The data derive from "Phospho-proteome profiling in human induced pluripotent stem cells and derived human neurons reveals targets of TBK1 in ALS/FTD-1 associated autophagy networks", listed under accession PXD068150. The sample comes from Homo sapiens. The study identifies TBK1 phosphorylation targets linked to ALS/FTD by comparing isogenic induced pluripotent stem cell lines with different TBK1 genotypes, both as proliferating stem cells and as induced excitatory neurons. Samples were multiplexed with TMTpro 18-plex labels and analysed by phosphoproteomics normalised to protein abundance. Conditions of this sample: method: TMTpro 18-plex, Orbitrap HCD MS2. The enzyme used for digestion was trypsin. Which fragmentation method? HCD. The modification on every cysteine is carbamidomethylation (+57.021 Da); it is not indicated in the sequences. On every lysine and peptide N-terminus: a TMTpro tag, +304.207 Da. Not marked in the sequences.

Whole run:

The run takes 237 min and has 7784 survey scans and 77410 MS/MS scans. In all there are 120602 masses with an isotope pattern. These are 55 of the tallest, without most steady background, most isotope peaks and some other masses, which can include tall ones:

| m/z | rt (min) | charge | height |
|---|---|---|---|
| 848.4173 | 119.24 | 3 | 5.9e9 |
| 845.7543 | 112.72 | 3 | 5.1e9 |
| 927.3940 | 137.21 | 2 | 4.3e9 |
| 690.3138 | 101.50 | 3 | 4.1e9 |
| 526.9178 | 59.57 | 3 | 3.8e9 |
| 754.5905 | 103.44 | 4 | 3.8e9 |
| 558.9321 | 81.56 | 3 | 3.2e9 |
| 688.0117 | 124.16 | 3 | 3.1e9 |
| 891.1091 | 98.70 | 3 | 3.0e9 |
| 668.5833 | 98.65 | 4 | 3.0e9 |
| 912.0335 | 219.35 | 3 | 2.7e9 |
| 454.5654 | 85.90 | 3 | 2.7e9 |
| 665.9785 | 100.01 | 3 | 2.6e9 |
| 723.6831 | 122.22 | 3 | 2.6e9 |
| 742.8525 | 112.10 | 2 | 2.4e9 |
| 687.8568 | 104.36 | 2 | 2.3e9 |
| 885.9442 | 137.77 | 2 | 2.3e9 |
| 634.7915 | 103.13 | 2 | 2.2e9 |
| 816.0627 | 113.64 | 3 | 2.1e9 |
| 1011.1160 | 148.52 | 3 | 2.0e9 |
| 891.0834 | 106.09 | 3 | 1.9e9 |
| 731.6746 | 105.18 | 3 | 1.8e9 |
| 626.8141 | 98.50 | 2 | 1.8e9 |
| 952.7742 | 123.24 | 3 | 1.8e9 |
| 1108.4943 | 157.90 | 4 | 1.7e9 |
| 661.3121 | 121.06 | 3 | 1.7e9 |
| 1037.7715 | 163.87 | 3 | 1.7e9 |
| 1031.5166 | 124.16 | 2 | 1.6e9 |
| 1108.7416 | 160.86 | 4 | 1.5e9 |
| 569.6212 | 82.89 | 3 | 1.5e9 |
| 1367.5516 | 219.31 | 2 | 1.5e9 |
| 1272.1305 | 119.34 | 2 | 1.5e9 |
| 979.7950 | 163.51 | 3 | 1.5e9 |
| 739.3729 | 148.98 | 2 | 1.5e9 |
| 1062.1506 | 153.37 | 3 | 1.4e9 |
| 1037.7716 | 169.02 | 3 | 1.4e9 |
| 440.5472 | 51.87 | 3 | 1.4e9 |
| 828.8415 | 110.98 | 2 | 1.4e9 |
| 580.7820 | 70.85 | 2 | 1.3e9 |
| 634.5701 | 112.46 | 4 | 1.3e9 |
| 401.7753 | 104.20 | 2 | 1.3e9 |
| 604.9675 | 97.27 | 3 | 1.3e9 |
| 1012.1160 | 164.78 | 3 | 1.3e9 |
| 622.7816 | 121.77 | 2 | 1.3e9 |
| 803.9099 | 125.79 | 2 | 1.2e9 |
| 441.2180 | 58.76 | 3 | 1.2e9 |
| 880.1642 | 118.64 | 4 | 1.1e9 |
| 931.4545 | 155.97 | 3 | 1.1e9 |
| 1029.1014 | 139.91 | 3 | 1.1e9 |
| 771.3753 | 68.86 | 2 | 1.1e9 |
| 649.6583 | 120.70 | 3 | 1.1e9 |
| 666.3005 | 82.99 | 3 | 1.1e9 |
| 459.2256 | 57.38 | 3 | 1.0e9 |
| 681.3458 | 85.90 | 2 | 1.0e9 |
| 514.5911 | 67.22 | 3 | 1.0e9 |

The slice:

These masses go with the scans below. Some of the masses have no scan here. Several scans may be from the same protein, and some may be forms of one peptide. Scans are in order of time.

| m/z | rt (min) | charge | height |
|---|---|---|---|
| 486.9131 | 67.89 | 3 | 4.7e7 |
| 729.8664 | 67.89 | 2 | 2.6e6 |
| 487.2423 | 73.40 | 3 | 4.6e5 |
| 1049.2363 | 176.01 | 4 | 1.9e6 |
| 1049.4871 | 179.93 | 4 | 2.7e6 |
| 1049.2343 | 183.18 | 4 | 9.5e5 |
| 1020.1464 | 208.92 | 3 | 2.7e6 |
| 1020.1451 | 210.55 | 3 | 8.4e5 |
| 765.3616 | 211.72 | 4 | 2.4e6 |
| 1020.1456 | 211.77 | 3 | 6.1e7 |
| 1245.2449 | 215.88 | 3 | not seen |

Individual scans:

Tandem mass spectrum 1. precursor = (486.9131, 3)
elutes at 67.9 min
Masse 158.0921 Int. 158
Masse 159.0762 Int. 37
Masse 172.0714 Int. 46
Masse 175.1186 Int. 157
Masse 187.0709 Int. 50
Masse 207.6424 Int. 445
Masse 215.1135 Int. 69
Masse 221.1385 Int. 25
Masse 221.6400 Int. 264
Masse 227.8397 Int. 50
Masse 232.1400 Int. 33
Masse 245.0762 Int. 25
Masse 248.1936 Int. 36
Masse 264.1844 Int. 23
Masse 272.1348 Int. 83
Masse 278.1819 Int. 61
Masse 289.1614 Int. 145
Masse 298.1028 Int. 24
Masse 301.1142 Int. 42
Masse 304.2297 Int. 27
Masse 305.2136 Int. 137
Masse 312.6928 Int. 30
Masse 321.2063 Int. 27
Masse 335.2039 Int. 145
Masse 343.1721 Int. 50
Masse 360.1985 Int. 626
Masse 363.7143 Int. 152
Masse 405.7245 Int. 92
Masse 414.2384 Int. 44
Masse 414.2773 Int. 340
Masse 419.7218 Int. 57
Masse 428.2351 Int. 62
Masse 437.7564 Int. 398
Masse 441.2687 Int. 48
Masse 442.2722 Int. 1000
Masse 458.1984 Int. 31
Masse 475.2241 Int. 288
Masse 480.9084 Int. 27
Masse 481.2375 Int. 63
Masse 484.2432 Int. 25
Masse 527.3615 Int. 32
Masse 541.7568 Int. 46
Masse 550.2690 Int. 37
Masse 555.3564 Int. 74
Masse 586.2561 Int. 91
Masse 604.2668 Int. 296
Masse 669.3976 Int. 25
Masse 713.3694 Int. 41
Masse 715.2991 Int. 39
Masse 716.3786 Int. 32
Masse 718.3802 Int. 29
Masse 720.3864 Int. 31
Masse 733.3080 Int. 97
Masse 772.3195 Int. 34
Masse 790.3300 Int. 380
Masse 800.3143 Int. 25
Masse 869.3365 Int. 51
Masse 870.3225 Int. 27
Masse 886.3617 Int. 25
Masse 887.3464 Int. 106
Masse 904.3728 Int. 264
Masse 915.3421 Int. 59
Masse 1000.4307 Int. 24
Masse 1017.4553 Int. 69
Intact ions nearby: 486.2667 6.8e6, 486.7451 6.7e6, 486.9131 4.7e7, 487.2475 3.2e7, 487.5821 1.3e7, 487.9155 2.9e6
Best hit: HLNGEEDAGGR (99%)
Annotation: 442.2722 b1 | 360.1985 y4 | 790.3300 y8 | 414.2773 a1 | 604.2668 y6 | 475.2241 y5 | 904.3728 y9 | 221.6400 b1++ | 158.0921 y1-NH3 | 175.1186 y1 | 363.7143 b4++ | 335.2039 b3++ | 289.1614 y3 | 305.2136 tag ion | 887.3464 y9-NH3 | 733.3080 y7 | 586.2561 y6-H2O | 272.1348 y3-NH3 | 555.3564 b2 | 1017.4553 y10 | 215.1135 y2-NH3 | 481.2375 precursor-NH3+++ | 428.2351 b5++ | 278.1819 b2++ | 419.7218 b5-NH3++ | 187.0709 internal GE | 343.1721 y4-NH3 | 172.0714 internal NG | 541.7568 b7-NH3++ | 301.1142 internal NGE | 715.2991 y7-H2O | 159.0762 internal GE-CO | 550.2690 b7++ | 772.3195 y8-H2O | 232.1400 y2 | 527.3615 a2 | 458.1984 y5-NH3 | 480.9084 precursor-H2O+++ | 484.2432 b6-NH3++ | 886.3617 y9-H2O | 245.0762 internal ED | 669.3976 b3 | 1000.4307 y10-NH3

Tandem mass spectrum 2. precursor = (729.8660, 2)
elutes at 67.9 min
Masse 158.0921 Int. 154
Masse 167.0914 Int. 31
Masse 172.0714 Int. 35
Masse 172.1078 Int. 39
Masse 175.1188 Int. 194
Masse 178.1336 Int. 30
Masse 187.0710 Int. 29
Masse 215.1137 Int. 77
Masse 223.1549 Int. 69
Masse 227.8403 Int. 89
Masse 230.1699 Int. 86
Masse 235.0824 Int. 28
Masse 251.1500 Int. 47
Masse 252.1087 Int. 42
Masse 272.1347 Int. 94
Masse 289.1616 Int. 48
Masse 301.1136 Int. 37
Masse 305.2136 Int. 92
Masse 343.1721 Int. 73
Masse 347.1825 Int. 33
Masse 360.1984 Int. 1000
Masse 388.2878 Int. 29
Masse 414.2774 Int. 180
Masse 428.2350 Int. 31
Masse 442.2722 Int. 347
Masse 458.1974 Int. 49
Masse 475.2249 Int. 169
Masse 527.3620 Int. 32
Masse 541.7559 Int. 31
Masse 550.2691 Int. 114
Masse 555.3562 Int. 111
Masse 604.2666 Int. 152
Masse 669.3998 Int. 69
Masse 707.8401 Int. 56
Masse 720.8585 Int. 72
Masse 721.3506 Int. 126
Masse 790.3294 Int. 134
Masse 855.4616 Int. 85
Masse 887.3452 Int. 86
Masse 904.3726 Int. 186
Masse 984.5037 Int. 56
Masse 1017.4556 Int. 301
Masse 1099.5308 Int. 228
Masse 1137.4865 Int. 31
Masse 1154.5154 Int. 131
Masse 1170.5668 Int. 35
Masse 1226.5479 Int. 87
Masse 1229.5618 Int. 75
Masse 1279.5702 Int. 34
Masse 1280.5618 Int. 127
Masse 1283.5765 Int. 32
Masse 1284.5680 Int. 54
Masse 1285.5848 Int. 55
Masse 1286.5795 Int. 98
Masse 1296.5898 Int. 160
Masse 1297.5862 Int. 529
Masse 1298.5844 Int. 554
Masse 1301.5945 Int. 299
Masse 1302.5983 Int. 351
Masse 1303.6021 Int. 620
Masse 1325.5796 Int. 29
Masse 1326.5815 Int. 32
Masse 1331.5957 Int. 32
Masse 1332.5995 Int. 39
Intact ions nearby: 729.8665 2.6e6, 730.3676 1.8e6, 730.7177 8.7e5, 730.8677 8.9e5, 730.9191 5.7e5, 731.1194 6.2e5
Same neutral mass as scan 1, in a different charge state and at about the same time. Shared peaks include that scan's y1, y3, y4, y5, y6, y8, y9 and y10.
Best hit: HLNGEEDAGGR (99%)
Annotation: 360.1984 y4 | 442.2722 b1 | 1017.4556 y10 | 1099.5308 b7 | 175.1188 y1 | 904.3726 y9 | 414.2774 a1 | 475.2249 y5 | 158.0921 y1-NH3 | 604.2666 y6 | 790.3294 y8 | 721.3506 precursor-NH3++ | 550.2691 b7++ | 555.3562 b2 | 272.1347 y3-NH3 | 305.2136 tag ion | 887.3452 y9-NH3 | 855.4616 b5 | 215.1137 y2-NH3 | 343.1721 y4-NH3 | 720.8585 precursor-H2O++ | 669.3998 b3 | 984.5037 b6 | 458.1974 y5-NH3 | 289.1616 y3 | 301.1136 internal NGE | 172.0714 internal NG | 1170.5668 b8 | 527.3620 a2 | 541.7559 b7-NH3++ | 428.2350 b5++ | 187.0710 internal GE

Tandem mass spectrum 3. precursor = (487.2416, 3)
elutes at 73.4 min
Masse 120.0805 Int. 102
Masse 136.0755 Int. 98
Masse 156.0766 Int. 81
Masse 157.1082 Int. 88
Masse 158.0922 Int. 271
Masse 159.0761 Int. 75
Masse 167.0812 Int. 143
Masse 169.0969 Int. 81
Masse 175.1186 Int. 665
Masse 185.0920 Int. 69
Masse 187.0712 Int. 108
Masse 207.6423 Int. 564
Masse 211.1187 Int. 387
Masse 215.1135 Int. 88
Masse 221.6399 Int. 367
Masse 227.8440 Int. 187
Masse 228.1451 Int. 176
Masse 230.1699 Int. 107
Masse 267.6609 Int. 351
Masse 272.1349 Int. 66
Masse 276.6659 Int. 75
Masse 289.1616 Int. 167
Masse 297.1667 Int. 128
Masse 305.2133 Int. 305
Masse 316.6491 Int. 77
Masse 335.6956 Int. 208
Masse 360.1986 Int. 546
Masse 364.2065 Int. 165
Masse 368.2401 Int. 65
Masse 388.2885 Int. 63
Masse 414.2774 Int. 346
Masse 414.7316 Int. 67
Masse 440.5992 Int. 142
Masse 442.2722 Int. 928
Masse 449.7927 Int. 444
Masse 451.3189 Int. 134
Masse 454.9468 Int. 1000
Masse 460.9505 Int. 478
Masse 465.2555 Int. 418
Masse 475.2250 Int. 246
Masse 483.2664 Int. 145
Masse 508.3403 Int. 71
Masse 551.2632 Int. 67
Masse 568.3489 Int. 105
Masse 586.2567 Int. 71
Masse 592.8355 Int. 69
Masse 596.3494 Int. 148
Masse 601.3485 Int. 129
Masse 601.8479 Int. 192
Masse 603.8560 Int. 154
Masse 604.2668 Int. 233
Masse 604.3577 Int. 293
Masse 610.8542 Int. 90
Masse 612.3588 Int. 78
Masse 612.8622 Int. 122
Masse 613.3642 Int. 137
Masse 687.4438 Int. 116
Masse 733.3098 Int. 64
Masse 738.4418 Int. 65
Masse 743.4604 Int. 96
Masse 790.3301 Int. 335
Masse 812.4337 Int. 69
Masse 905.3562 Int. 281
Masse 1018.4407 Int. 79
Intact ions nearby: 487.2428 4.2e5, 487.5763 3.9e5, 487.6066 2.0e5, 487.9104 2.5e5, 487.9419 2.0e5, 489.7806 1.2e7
Compared with scan 1, this peptide measures about 0.99 Da heavier. The peaks in common include scan 1's b1++, y1, y3, y4, y5, y6, y7 and y8. Shifted by that mass, divided by the ion's charge: scan 1's b3++ to 335.6956, b4++ to 364.2065, y9 to 905.3562, y10 to 1018.4407.
Best hit: HLN[Deamidated]GEEDAGGR (99%)
Annotation: 442.2722 b1 | 175.1186 y1 | 360.1986 y4 | 221.6399 b1++ | 414.2774 a1 | 790.3301 y8 | 305.2133 tag ion | 905.3562 y9 | 158.0922 y1-NH3 | 475.2250 y5 | 604.2668 y6 | 335.6956 b3++ | 289.1616 y3 | 364.2065 b4++ | 157.1082 y1-H2O | 215.1135 y2-NH3 | 1018.4407 y10 | 586.2567 y6-H2O | 272.1349 y3-NH3 | 733.3098 y7

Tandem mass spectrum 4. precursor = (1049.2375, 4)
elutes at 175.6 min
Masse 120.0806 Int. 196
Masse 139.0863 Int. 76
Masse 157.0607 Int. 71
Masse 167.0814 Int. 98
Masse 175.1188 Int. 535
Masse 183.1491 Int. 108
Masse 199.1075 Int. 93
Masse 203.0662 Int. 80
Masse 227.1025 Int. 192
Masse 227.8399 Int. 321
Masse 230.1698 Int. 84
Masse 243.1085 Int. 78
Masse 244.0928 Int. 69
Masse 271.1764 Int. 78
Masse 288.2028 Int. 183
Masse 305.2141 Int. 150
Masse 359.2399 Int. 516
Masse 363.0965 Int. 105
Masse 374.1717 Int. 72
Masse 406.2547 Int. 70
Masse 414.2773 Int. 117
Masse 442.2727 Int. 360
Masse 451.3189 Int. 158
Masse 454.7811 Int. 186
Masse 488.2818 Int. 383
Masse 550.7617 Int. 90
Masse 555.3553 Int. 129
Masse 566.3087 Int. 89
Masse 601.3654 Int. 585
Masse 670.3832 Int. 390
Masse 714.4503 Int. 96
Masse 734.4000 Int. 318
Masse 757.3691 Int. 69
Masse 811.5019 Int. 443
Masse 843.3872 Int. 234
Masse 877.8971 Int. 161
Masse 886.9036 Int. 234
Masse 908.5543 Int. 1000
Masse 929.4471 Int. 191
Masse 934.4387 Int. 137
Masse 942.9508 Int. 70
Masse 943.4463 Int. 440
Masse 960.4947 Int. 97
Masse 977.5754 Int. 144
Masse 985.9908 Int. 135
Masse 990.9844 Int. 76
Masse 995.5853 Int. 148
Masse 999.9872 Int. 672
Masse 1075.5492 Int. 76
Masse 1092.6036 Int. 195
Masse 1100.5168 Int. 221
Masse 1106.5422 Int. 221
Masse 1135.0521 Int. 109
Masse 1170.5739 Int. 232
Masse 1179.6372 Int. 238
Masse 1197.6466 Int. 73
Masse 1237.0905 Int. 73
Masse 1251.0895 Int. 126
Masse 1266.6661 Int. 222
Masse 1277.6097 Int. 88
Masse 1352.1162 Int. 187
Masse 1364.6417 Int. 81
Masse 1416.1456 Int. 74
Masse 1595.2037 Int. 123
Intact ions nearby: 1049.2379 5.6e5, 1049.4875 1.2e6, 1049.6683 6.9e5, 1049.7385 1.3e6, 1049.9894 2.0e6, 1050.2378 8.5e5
Compared with scan 1, this peptide measures about 2735.20 Da heavier. Shared peaks include that scan's b1, b2 and y1.
Best hit: HLN[Deamidated]GEEDAGGREDSILVNGACSDQSS[Phospho]DSPPILEAIR (90%)
Annotation: 908.5543 y8 | 999.9872 b16++ | 601.3654 y5 | 175.1188 y1 | 359.2399 y3 | 811.5019 y7 | 943.4463 b15++ | 670.3832 b3 | 488.2818 y4 | 442.2727 b1 | 1179.6372 y11-H3PO4 | 886.9036 b14++ | 843.3872 b13++ | 1170.5739 b20++ | 1266.6661 y12-H3PO4 | 1100.5168 b7 | 1106.5422 b18++ | 1092.6036 y10-H2O | 454.7811 y8++ | 288.2028 y2 | 877.8971 b14-H2O++ | 305.2141 tag ion | 995.5853 y9 | 977.5754 y9-H2O | 934.4387 b15-H2O++ | 555.3553 b2 | 414.2773 a1 | 1135.0521 b19++ | 363.0965 internal CSD | 714.4503 y6 | 550.7617 b7++ | 1277.6097 y11 | 1364.6417 y12 | 203.0662 internal DS | 271.1764 y2-NH3 | 243.1085 internal NGA | 990.9844 b16-H2O++ | 406.2547 y7++ | 244.0928 internal DQ

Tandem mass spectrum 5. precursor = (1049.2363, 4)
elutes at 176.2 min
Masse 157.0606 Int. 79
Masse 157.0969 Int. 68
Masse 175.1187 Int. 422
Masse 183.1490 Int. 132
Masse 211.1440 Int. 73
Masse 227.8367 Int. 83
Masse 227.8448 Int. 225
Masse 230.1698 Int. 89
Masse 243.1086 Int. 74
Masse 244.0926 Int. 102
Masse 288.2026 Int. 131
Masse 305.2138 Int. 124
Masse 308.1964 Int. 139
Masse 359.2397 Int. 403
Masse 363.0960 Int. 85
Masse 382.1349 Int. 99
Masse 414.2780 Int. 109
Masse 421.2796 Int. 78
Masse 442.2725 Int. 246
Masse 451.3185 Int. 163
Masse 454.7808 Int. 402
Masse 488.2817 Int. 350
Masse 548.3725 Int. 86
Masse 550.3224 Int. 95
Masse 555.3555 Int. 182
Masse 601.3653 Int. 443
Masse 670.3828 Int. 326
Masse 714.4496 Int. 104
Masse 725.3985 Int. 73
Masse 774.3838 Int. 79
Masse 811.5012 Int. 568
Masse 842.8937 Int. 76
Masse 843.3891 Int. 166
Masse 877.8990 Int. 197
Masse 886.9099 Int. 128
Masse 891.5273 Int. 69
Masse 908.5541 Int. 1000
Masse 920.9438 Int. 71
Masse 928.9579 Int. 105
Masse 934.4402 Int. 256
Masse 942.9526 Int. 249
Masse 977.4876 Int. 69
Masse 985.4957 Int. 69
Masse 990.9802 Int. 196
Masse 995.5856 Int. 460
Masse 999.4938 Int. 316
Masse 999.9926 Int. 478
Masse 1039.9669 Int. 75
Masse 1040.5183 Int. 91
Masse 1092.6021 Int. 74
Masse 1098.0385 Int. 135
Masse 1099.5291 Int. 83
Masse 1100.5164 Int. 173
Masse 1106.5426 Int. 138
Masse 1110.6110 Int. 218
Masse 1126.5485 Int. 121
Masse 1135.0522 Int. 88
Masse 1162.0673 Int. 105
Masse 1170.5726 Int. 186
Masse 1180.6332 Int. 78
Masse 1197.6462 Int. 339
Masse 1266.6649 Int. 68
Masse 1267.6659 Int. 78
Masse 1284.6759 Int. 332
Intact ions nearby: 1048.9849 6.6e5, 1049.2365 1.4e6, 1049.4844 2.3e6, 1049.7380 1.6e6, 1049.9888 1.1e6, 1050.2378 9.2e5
The same precursor as scan 4. A modification may sit on another residue here, which would move the fragments between the two sites. The peaks in common include scan 4's y3, y4, y5, y6, y7, y8, y8++ and y9.
Best hit: HLN[Deamidated]GEEDAGGREDSILVNGACS[Phospho]DQSSDSPPILEAIR (90%)
Annotation: 908.5541 y8 | 811.5012 y7 | 999.9926 b16++ | 995.5856 y9 | 601.3653 y5 | 175.1187 y1 | 359.2397 y3 | 454.7808 y8++ | 488.2817 y4 | 1197.6462 y11 | 1284.6759 y12 | 670.3828 b3 | 934.4402 b15-H2O++ | 442.2725 b1 | 1110.6110 y10 | 877.8990 b14-H2O++ | 990.9802 b16-H2O++ | 1170.5726 b20++ | 555.3555 b2 | 1100.5164 b7 | 843.3891 b13++ | 308.1964 internal PPI | 1106.5426 b18++ | 1098.0385 b18-NH3++ | 183.1490 internal PI-CO | 288.2026 y2 | 886.9099 b14++ | 305.2138 tag ion | 1126.5485 b19-NH3++ | 414.2780 a1 | 1162.0673 b20-NH3++ | 714.4496 y6 | 244.0926 internal DQ | 550.3224 internal PPILE | 1040.5183 b17-H2O++ | 1135.0522 b19++ | 1267.6659 y12-H2O iso1 | 421.2796 internal PPIL | 243.1086 internal NGA | 1092.6021 y10-H2O | 211.1440 internal PI | 985.4957 b6 | 891.5273 y8-NH3 | 1266.6649 y12-H2O

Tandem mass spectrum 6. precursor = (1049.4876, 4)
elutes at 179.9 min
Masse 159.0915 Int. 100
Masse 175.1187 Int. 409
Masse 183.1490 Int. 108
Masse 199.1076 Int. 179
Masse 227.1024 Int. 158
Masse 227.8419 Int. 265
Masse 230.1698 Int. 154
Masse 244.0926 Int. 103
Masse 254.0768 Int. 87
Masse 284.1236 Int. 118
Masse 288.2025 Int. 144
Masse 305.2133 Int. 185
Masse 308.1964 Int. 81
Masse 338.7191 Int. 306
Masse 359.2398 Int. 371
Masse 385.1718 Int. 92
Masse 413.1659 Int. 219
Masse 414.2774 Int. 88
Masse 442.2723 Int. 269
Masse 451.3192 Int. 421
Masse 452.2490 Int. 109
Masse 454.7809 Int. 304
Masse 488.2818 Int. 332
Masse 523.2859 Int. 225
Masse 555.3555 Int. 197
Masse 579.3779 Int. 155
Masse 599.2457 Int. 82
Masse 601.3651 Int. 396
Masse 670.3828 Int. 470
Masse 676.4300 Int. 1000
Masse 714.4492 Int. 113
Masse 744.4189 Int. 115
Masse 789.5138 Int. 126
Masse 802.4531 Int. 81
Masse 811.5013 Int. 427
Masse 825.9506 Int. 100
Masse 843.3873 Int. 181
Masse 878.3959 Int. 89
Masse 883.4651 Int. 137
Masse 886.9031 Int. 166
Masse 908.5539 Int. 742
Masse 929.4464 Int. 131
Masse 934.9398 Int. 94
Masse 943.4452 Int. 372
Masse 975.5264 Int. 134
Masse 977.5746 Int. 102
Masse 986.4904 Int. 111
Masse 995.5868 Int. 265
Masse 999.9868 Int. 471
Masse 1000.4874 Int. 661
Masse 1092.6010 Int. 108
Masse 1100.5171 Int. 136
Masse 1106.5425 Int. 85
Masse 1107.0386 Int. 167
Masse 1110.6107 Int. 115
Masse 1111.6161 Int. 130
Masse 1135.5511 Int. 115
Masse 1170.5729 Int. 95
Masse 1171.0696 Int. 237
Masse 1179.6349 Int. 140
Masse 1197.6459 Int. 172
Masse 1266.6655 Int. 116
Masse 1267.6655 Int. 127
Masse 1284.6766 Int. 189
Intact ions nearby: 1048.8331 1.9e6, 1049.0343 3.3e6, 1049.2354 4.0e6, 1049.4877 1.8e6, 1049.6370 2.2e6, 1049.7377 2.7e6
Best hit: HLN[Deamidated]GEEDAGGREDS[Phospho]ILVNGACSDQSSDSPPILEAIR via the M+1 peak (90%)
Annotation: 908.5539 y8 | 670.3828 b3 | 811.5013 y7 | 175.1187 y1 | 601.3651 y5 | 359.2398 y3 | 488.2818 y4 | 454.7809 y8++ | 442.2723 b1 | 995.5868 y9 | 555.3555 b2 | 1284.6766 y12 | 305.2133 tag ion | 843.3873 b13++ | 1197.6459 y11 | 288.2025 y2 | 1179.6349 y11-H2O | 1100.5171 b7 | 1111.6161 y10 iso1 | 1267.6655 y12-H2O iso1 | 1266.6655 y12-H2O | 1110.6107 y10 | 714.4492 y6 | 1092.6010 y10-H2O | 244.0926 internal DQ | 977.5746 y9-H2O | 414.2774 a1 | 308.1964 internal PPI

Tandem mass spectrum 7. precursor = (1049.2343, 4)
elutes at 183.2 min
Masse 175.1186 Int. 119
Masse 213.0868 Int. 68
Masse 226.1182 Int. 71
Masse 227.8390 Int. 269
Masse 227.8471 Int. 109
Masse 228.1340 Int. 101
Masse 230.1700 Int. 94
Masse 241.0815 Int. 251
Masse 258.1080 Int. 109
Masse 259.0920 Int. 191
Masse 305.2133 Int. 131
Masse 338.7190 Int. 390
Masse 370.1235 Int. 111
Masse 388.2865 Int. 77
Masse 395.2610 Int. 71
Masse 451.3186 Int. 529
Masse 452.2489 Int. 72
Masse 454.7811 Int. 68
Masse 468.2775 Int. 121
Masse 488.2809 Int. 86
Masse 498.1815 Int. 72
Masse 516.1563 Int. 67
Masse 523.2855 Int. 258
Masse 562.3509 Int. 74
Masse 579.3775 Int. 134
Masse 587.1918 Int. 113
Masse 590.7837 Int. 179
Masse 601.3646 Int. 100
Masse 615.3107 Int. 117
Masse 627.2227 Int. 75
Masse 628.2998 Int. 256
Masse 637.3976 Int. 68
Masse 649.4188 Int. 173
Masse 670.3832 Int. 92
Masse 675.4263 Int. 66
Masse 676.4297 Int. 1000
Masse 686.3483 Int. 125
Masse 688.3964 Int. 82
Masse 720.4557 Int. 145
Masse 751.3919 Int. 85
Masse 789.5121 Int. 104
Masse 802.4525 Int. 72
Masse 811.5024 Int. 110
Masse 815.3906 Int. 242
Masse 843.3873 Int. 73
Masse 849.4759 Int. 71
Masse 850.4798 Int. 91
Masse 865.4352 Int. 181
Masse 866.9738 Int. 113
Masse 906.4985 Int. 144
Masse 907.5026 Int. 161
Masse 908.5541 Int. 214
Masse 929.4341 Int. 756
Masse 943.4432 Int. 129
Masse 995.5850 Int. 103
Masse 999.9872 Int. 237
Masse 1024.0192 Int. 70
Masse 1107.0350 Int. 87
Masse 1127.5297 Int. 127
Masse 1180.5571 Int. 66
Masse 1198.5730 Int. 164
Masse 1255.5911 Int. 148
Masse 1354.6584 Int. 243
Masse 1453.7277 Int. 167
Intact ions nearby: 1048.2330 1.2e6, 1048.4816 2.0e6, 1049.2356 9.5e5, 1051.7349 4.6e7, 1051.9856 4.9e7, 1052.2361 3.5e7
Same precursor as scan 5, but 7 min later. The peaks in common include that scan's b16++, y1, y4, y5, y7, y8, y8++ and y9.
Best hit: HLN[Deamidated]GEEDAGGREDSILVNGACS[Phospho]DQSSDSPPILEAIR (90%)
Annotation: 999.9872 b16++ | 908.5541 y8 | 305.2133 tag ion | 943.4432 b15++ | 175.1186 y1 | 811.5024 y7 | 995.5850 y9 | 601.3646 y5 | 670.3832 b3 | 488.2809 y4 | 843.3873 b13++ | 454.7811 y8++

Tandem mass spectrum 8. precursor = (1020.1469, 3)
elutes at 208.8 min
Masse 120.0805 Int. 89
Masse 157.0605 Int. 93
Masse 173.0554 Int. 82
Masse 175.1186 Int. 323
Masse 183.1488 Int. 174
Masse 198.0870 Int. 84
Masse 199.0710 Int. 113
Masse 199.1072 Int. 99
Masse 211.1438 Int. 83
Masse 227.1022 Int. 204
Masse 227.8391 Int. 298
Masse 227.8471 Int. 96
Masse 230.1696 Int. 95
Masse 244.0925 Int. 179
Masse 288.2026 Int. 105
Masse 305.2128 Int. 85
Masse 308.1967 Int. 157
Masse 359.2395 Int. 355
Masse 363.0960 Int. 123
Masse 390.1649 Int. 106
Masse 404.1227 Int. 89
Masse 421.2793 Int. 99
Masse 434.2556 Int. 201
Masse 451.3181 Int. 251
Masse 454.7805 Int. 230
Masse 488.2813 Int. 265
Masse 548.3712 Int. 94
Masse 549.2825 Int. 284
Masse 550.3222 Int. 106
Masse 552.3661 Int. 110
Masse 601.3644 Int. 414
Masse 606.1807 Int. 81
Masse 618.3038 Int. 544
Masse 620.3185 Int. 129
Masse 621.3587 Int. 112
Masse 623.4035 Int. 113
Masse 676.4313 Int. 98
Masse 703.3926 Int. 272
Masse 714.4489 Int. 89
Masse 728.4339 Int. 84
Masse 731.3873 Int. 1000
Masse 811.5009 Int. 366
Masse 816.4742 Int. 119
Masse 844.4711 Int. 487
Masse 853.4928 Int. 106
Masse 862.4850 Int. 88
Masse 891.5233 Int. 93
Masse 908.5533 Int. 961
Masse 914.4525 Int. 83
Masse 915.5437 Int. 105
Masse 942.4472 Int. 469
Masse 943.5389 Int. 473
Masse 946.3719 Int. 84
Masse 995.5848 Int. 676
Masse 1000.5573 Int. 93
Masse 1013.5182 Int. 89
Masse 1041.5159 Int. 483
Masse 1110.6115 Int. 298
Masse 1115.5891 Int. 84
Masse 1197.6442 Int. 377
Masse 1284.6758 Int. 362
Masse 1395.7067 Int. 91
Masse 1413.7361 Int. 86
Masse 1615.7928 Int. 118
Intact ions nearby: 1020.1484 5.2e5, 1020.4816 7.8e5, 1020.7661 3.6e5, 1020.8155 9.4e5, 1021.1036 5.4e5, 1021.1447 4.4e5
Relative to scan 7, this peptide measures about 1135.49 Da lighter. The peaks in common include scan 7's y1, y4, y5, y7, y8, y8++ and y9.
Best hit: EDS[Phospho]ILVN[Deamidated]GACSDQSSDSPPILEAIR (80%) or EDS[Phospho]ILVNGACSDQ[Deamidated]SSDSPPILEAIR (5%)
Annotation (first sequence): 731.3873 b4-H3PO4 | 908.5533 y8 | 995.5848 y9 | 618.3038 b3-H3PO4 | 844.4711 b5-H3PO4 | 1041.5159 b6 | 943.5389 b6-H3PO4 | 942.4472 b5 | 601.3644 y5 | 1197.6442 y11 | 811.5009 y7 | 1284.6758 y12 | 359.2395 y3 | 175.1186 y1 | 1110.6115 y10 | 549.2825 b2 | 488.2813 y4 | 454.7805 y8++ | 434.2556 b1 | 244.0925 internal DQ | 183.1488 internal PI-CO | 308.1967 internal PPI | 363.0960 internal CSD | 621.3587 internal PPILEA | 550.3222 internal PPILE | 288.2026 y2 | 421.2793 internal PPIL | 891.5233 y8-NH3 | 1395.7067 y13-NH3 | 1013.5182 a6 | 714.4489 y6 | 404.1227 internal N[Deamidated]GAC | 305.2128 tag ion | 1115.5891 b8-H3PO4 | 211.1438 internal PI | 914.4525 a5 | 173.0554 internal N[Deamidated]G

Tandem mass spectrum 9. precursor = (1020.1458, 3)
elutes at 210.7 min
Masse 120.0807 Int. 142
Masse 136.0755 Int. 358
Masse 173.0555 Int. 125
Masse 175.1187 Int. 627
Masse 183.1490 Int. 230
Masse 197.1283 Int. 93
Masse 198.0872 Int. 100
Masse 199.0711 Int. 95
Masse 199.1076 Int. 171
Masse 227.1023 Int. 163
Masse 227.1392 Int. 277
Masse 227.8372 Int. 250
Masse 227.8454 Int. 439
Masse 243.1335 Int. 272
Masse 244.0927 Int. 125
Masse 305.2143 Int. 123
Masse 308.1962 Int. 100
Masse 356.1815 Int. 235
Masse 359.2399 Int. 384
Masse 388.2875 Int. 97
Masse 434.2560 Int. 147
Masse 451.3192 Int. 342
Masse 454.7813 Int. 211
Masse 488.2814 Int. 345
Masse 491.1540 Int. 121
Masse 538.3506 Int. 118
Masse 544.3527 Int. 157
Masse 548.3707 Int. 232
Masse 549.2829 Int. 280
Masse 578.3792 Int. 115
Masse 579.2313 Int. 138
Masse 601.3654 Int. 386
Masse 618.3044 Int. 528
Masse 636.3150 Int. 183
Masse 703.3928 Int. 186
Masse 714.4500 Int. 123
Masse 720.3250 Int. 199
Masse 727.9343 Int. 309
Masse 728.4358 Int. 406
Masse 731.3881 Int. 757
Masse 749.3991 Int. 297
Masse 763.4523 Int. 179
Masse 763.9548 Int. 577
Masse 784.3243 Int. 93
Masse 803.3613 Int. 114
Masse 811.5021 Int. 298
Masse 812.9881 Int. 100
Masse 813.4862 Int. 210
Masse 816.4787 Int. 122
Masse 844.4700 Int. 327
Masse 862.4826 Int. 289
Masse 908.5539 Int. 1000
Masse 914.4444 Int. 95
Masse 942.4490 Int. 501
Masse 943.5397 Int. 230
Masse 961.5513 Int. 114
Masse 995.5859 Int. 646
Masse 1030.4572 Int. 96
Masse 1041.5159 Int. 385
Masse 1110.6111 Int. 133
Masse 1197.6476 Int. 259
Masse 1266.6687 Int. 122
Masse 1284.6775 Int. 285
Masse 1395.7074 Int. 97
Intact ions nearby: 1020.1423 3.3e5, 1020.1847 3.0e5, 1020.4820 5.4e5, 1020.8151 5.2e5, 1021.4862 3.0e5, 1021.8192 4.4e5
Compared with scan 7, the neutral mass is about 1135.49 Da lighter. The peaks in common include scan 7's y1, y4, y5, y7, y8, y8++ and y9.
Best hit: EDSILVN[Deamidated]GACS[Phospho]DQSSDSPPILEAIR (85%)
Annotation: 908.5539 y8 | 731.3881 b4-H2O | 995.5859 y9 | 175.1187 y1 | 618.3044 b3-H2O | 601.3654 y5 | 359.2399 y3 | 488.2814 y4 | 844.4700 b5-H2O | 811.5021 y7 | 749.3991 b4 | 862.4826 b5 | 1284.6775 y12 | 549.2829 b2 | 243.1335 internal LE | 1197.6476 y11 | 943.5397 b6-H2O | 454.7813 y8++ | 636.3150 b3 | 434.2560 b1 | 1110.6111 y10 | 173.0555 internal N[Deamidated]G | 244.0927 internal DQ | 305.2143 tag ion | 714.4500 y6 | 1266.6687 y12-H2O | 961.5513 b6 | 308.1962 internal PPI | 1395.7074 y13-NH3

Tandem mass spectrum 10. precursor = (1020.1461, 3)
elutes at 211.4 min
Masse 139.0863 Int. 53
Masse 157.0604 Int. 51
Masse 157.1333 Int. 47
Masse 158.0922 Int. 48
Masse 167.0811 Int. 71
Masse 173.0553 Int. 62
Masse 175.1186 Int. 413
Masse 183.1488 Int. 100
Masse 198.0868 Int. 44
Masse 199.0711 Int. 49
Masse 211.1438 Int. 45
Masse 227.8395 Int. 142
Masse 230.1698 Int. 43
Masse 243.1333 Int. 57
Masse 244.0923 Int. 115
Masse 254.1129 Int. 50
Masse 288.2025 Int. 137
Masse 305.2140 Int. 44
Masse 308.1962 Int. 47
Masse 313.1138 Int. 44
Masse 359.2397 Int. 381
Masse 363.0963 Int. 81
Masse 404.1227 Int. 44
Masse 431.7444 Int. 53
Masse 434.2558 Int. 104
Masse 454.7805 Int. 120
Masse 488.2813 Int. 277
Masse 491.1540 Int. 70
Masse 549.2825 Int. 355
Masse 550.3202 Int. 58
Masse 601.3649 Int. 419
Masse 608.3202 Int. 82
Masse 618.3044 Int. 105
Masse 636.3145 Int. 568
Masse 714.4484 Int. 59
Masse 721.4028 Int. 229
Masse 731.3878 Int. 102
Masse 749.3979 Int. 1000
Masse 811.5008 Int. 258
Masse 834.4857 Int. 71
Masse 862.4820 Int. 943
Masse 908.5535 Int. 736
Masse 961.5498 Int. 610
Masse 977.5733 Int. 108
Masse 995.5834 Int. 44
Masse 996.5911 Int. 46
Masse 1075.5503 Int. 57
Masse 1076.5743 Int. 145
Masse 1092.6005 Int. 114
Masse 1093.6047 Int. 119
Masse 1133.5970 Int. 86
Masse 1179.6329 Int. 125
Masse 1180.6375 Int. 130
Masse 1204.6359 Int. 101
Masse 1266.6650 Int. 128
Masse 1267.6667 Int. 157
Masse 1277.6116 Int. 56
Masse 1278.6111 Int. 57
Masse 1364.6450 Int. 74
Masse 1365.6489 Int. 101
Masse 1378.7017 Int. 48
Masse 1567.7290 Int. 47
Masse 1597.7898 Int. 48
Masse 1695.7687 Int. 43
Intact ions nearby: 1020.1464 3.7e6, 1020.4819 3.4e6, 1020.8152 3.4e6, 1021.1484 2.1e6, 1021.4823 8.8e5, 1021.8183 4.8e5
Same precursor as scan 9. A modification may sit on another residue here, which would move the fragments between the two sites. Recurring here: scan 9's y1, y3, y4, y5, y6, y7, y8 and y8++.
Best hit: EDSILVN[Deamidated]GACSDQSSDS[Phospho]PPILEAIR (90%)
Annotation: 749.3979 b4 | 862.4820 b5 | 908.5535 y8 | 961.5498 b6 | 636.3145 b3 | 601.3649 y5 | 175.1186 y1 | 359.2397 y3 | 549.2825 b2 | 488.2813 y4 | 811.5008 y7 | 721.4028 a4 | 1267.6667 y12-H3PO4 iso1 | 1076.5743 b7 | 288.2025 y2 | 1180.6375 y11-H3PO4 iso1 | 1266.6650 y12-H3PO4 | 1179.6329 y11-H3PO4 | 454.7805 y8++ | 1093.6047 y10-H3PO4 iso1 | 244.0923 internal DQ | 1092.6005 y10-H3PO4 | 977.5733 y9-H3PO4 | 618.3044 b3-H2O | 434.2558 b1 | 731.3878 b4-H2O | 1204.6359 b9 | 183.1488 internal PI-CO | 1133.5970 b8 | 608.3202 a3 | 363.0963 internal CSD | 834.4857 a5 | 491.1540 internal CSDQ | 173.0553 internal N[Deamidated]G | 714.4484 y6 | 550.3202 internal PPILE | 1278.6111 y11 iso1 | 243.1333 internal LE | 1075.5503 y9 | 1277.6116 y11 | 158.0922 y1-NH3 | 308.1962 internal PPI | 211.1438 internal PI | 305.2140 tag ion | 404.1227 internal N[Deamidated]GAC

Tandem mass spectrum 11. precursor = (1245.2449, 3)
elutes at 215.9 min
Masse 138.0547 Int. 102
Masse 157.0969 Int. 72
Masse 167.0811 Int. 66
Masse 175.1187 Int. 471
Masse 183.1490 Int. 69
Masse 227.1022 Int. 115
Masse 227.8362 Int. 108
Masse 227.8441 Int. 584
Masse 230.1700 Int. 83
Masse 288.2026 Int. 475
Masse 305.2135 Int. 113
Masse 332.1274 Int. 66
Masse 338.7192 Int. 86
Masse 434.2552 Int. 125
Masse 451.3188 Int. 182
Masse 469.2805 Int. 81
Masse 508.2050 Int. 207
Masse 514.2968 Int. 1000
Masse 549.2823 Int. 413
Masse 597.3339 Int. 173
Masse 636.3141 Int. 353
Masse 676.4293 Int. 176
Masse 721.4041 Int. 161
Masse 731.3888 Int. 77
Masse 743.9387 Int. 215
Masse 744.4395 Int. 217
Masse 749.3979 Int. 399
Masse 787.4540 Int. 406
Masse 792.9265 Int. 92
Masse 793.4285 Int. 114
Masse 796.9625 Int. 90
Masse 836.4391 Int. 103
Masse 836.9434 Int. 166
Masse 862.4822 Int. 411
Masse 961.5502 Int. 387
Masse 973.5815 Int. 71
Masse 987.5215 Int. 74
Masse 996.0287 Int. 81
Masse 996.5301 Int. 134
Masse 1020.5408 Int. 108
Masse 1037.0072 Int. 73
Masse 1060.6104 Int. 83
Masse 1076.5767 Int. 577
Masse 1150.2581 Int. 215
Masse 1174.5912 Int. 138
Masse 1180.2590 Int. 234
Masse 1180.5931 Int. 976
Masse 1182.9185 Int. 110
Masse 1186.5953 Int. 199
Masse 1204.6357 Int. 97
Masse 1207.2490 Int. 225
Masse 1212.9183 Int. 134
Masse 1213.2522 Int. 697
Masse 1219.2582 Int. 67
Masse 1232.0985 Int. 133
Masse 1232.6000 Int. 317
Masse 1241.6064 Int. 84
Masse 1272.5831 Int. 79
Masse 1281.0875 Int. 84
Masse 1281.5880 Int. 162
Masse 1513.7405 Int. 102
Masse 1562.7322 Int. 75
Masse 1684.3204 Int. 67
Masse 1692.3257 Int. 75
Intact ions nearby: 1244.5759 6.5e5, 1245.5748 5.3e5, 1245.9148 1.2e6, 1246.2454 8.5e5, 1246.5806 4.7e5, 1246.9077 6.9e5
Relative to scan 10, the neutral mass is about 675.30 Da heavier. The peaks in common include scan 10's b1, b2, b3, b4, b5, b6, y1 and y2.
Best hit: EDSILVNGACS[Phospho]DQSSDSPPILEAIRT[Phospho]PEIR (80%) or EDSILVNGACSDQSS[Phospho]DSPPILEAIRT[Phospho]PEIR (10%) or EDSILVNGACSDQS[Phospho]SDSPPILEAIRT[Phospho]PEIR (10%)
The doubt is over which residue is modified.
Annotation (first sequence): 514.2968 y4 | 288.2026 y2 | 175.1187 y1 | 549.2823 b2 | 862.4822 b5 | 787.4540 y14-H3PO4++ | 749.3979 b4 | 961.5502 b6 | 636.3141 b3 | 744.4395 y13-H3PO4++ iso1 | 743.9387 y13-H3PO4++ | 597.3339 y5-H3PO4 | 836.9434 y14++ iso1 | 1281.5880 y23-H3PO4++ iso1 | 721.4041 a4 | 996.5301 y18-H3PO4++ iso1 | 434.2552 b1 | 793.4285 y13++ iso1 | 305.2135 tag ion | 836.4391 y14++ | 792.9265 y13++ | 1281.0875 y23-H3PO4++ | 996.0287 y18-H3PO4++ | 469.2805 y8-H3PO4++ | 731.3888 b4-H2O

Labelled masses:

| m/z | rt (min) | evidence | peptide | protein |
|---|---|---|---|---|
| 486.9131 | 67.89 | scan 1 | HLNGEEDAGGR | DNMT3B |
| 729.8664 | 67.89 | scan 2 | HLNGEEDAGGR | DNMT3B |
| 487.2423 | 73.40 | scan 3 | HLN[Deamidated]GEEDAGGR | DNMT3B |
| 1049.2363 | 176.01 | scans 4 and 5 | HLN[Deamidated]GEEDAGGREDSILVNGACSDQSS[Phospho]DSPPILEAIR | DNMT3B |
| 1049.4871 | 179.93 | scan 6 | HLN[Deamidated]GEEDAGGREDS[Phospho]ILVNGACSDQSSDSPPILEAIR via the M+1 peak | DNMT3B |
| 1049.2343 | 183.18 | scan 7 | HLN[Deamidated]GEEDAGGREDSILVNGACS[Phospho]DQSSDSPPILEAIR | DNMT3B |
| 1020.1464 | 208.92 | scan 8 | EDS[Phospho]ILVN[Deamidated]GACSDQSSDSPPILEAIR (uncertain) | DNMT3B |
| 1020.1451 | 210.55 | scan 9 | EDSILVN[Deamidated]GACS[Phospho]DQSSDSPPILEAIR | DNMT3B |
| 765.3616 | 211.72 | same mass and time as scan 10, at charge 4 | EDSILVN[Deamidated]GACSDQSSDS[Phospho]PPILEAIR | DNMT3B |
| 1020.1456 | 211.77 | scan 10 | EDSILVN[Deamidated]GACSDQSSDS[Phospho]PPILEAIR | DNMT3B |
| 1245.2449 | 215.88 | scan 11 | EDSILVNGACS[Phospho]DQSSDSPPILEAIRT[Phospho]PEIR (site uncertain) | DNMT3B |

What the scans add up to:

- Scans 1, 2, 3, 4, 5, 6, 7, 8, 9, 10 and 11: 4 peptides of DNA (cytosine-5)-methyltransferase 3B (DNMT3B, Q9UBC3). These scans cover residues 7-47 of its 853 residues.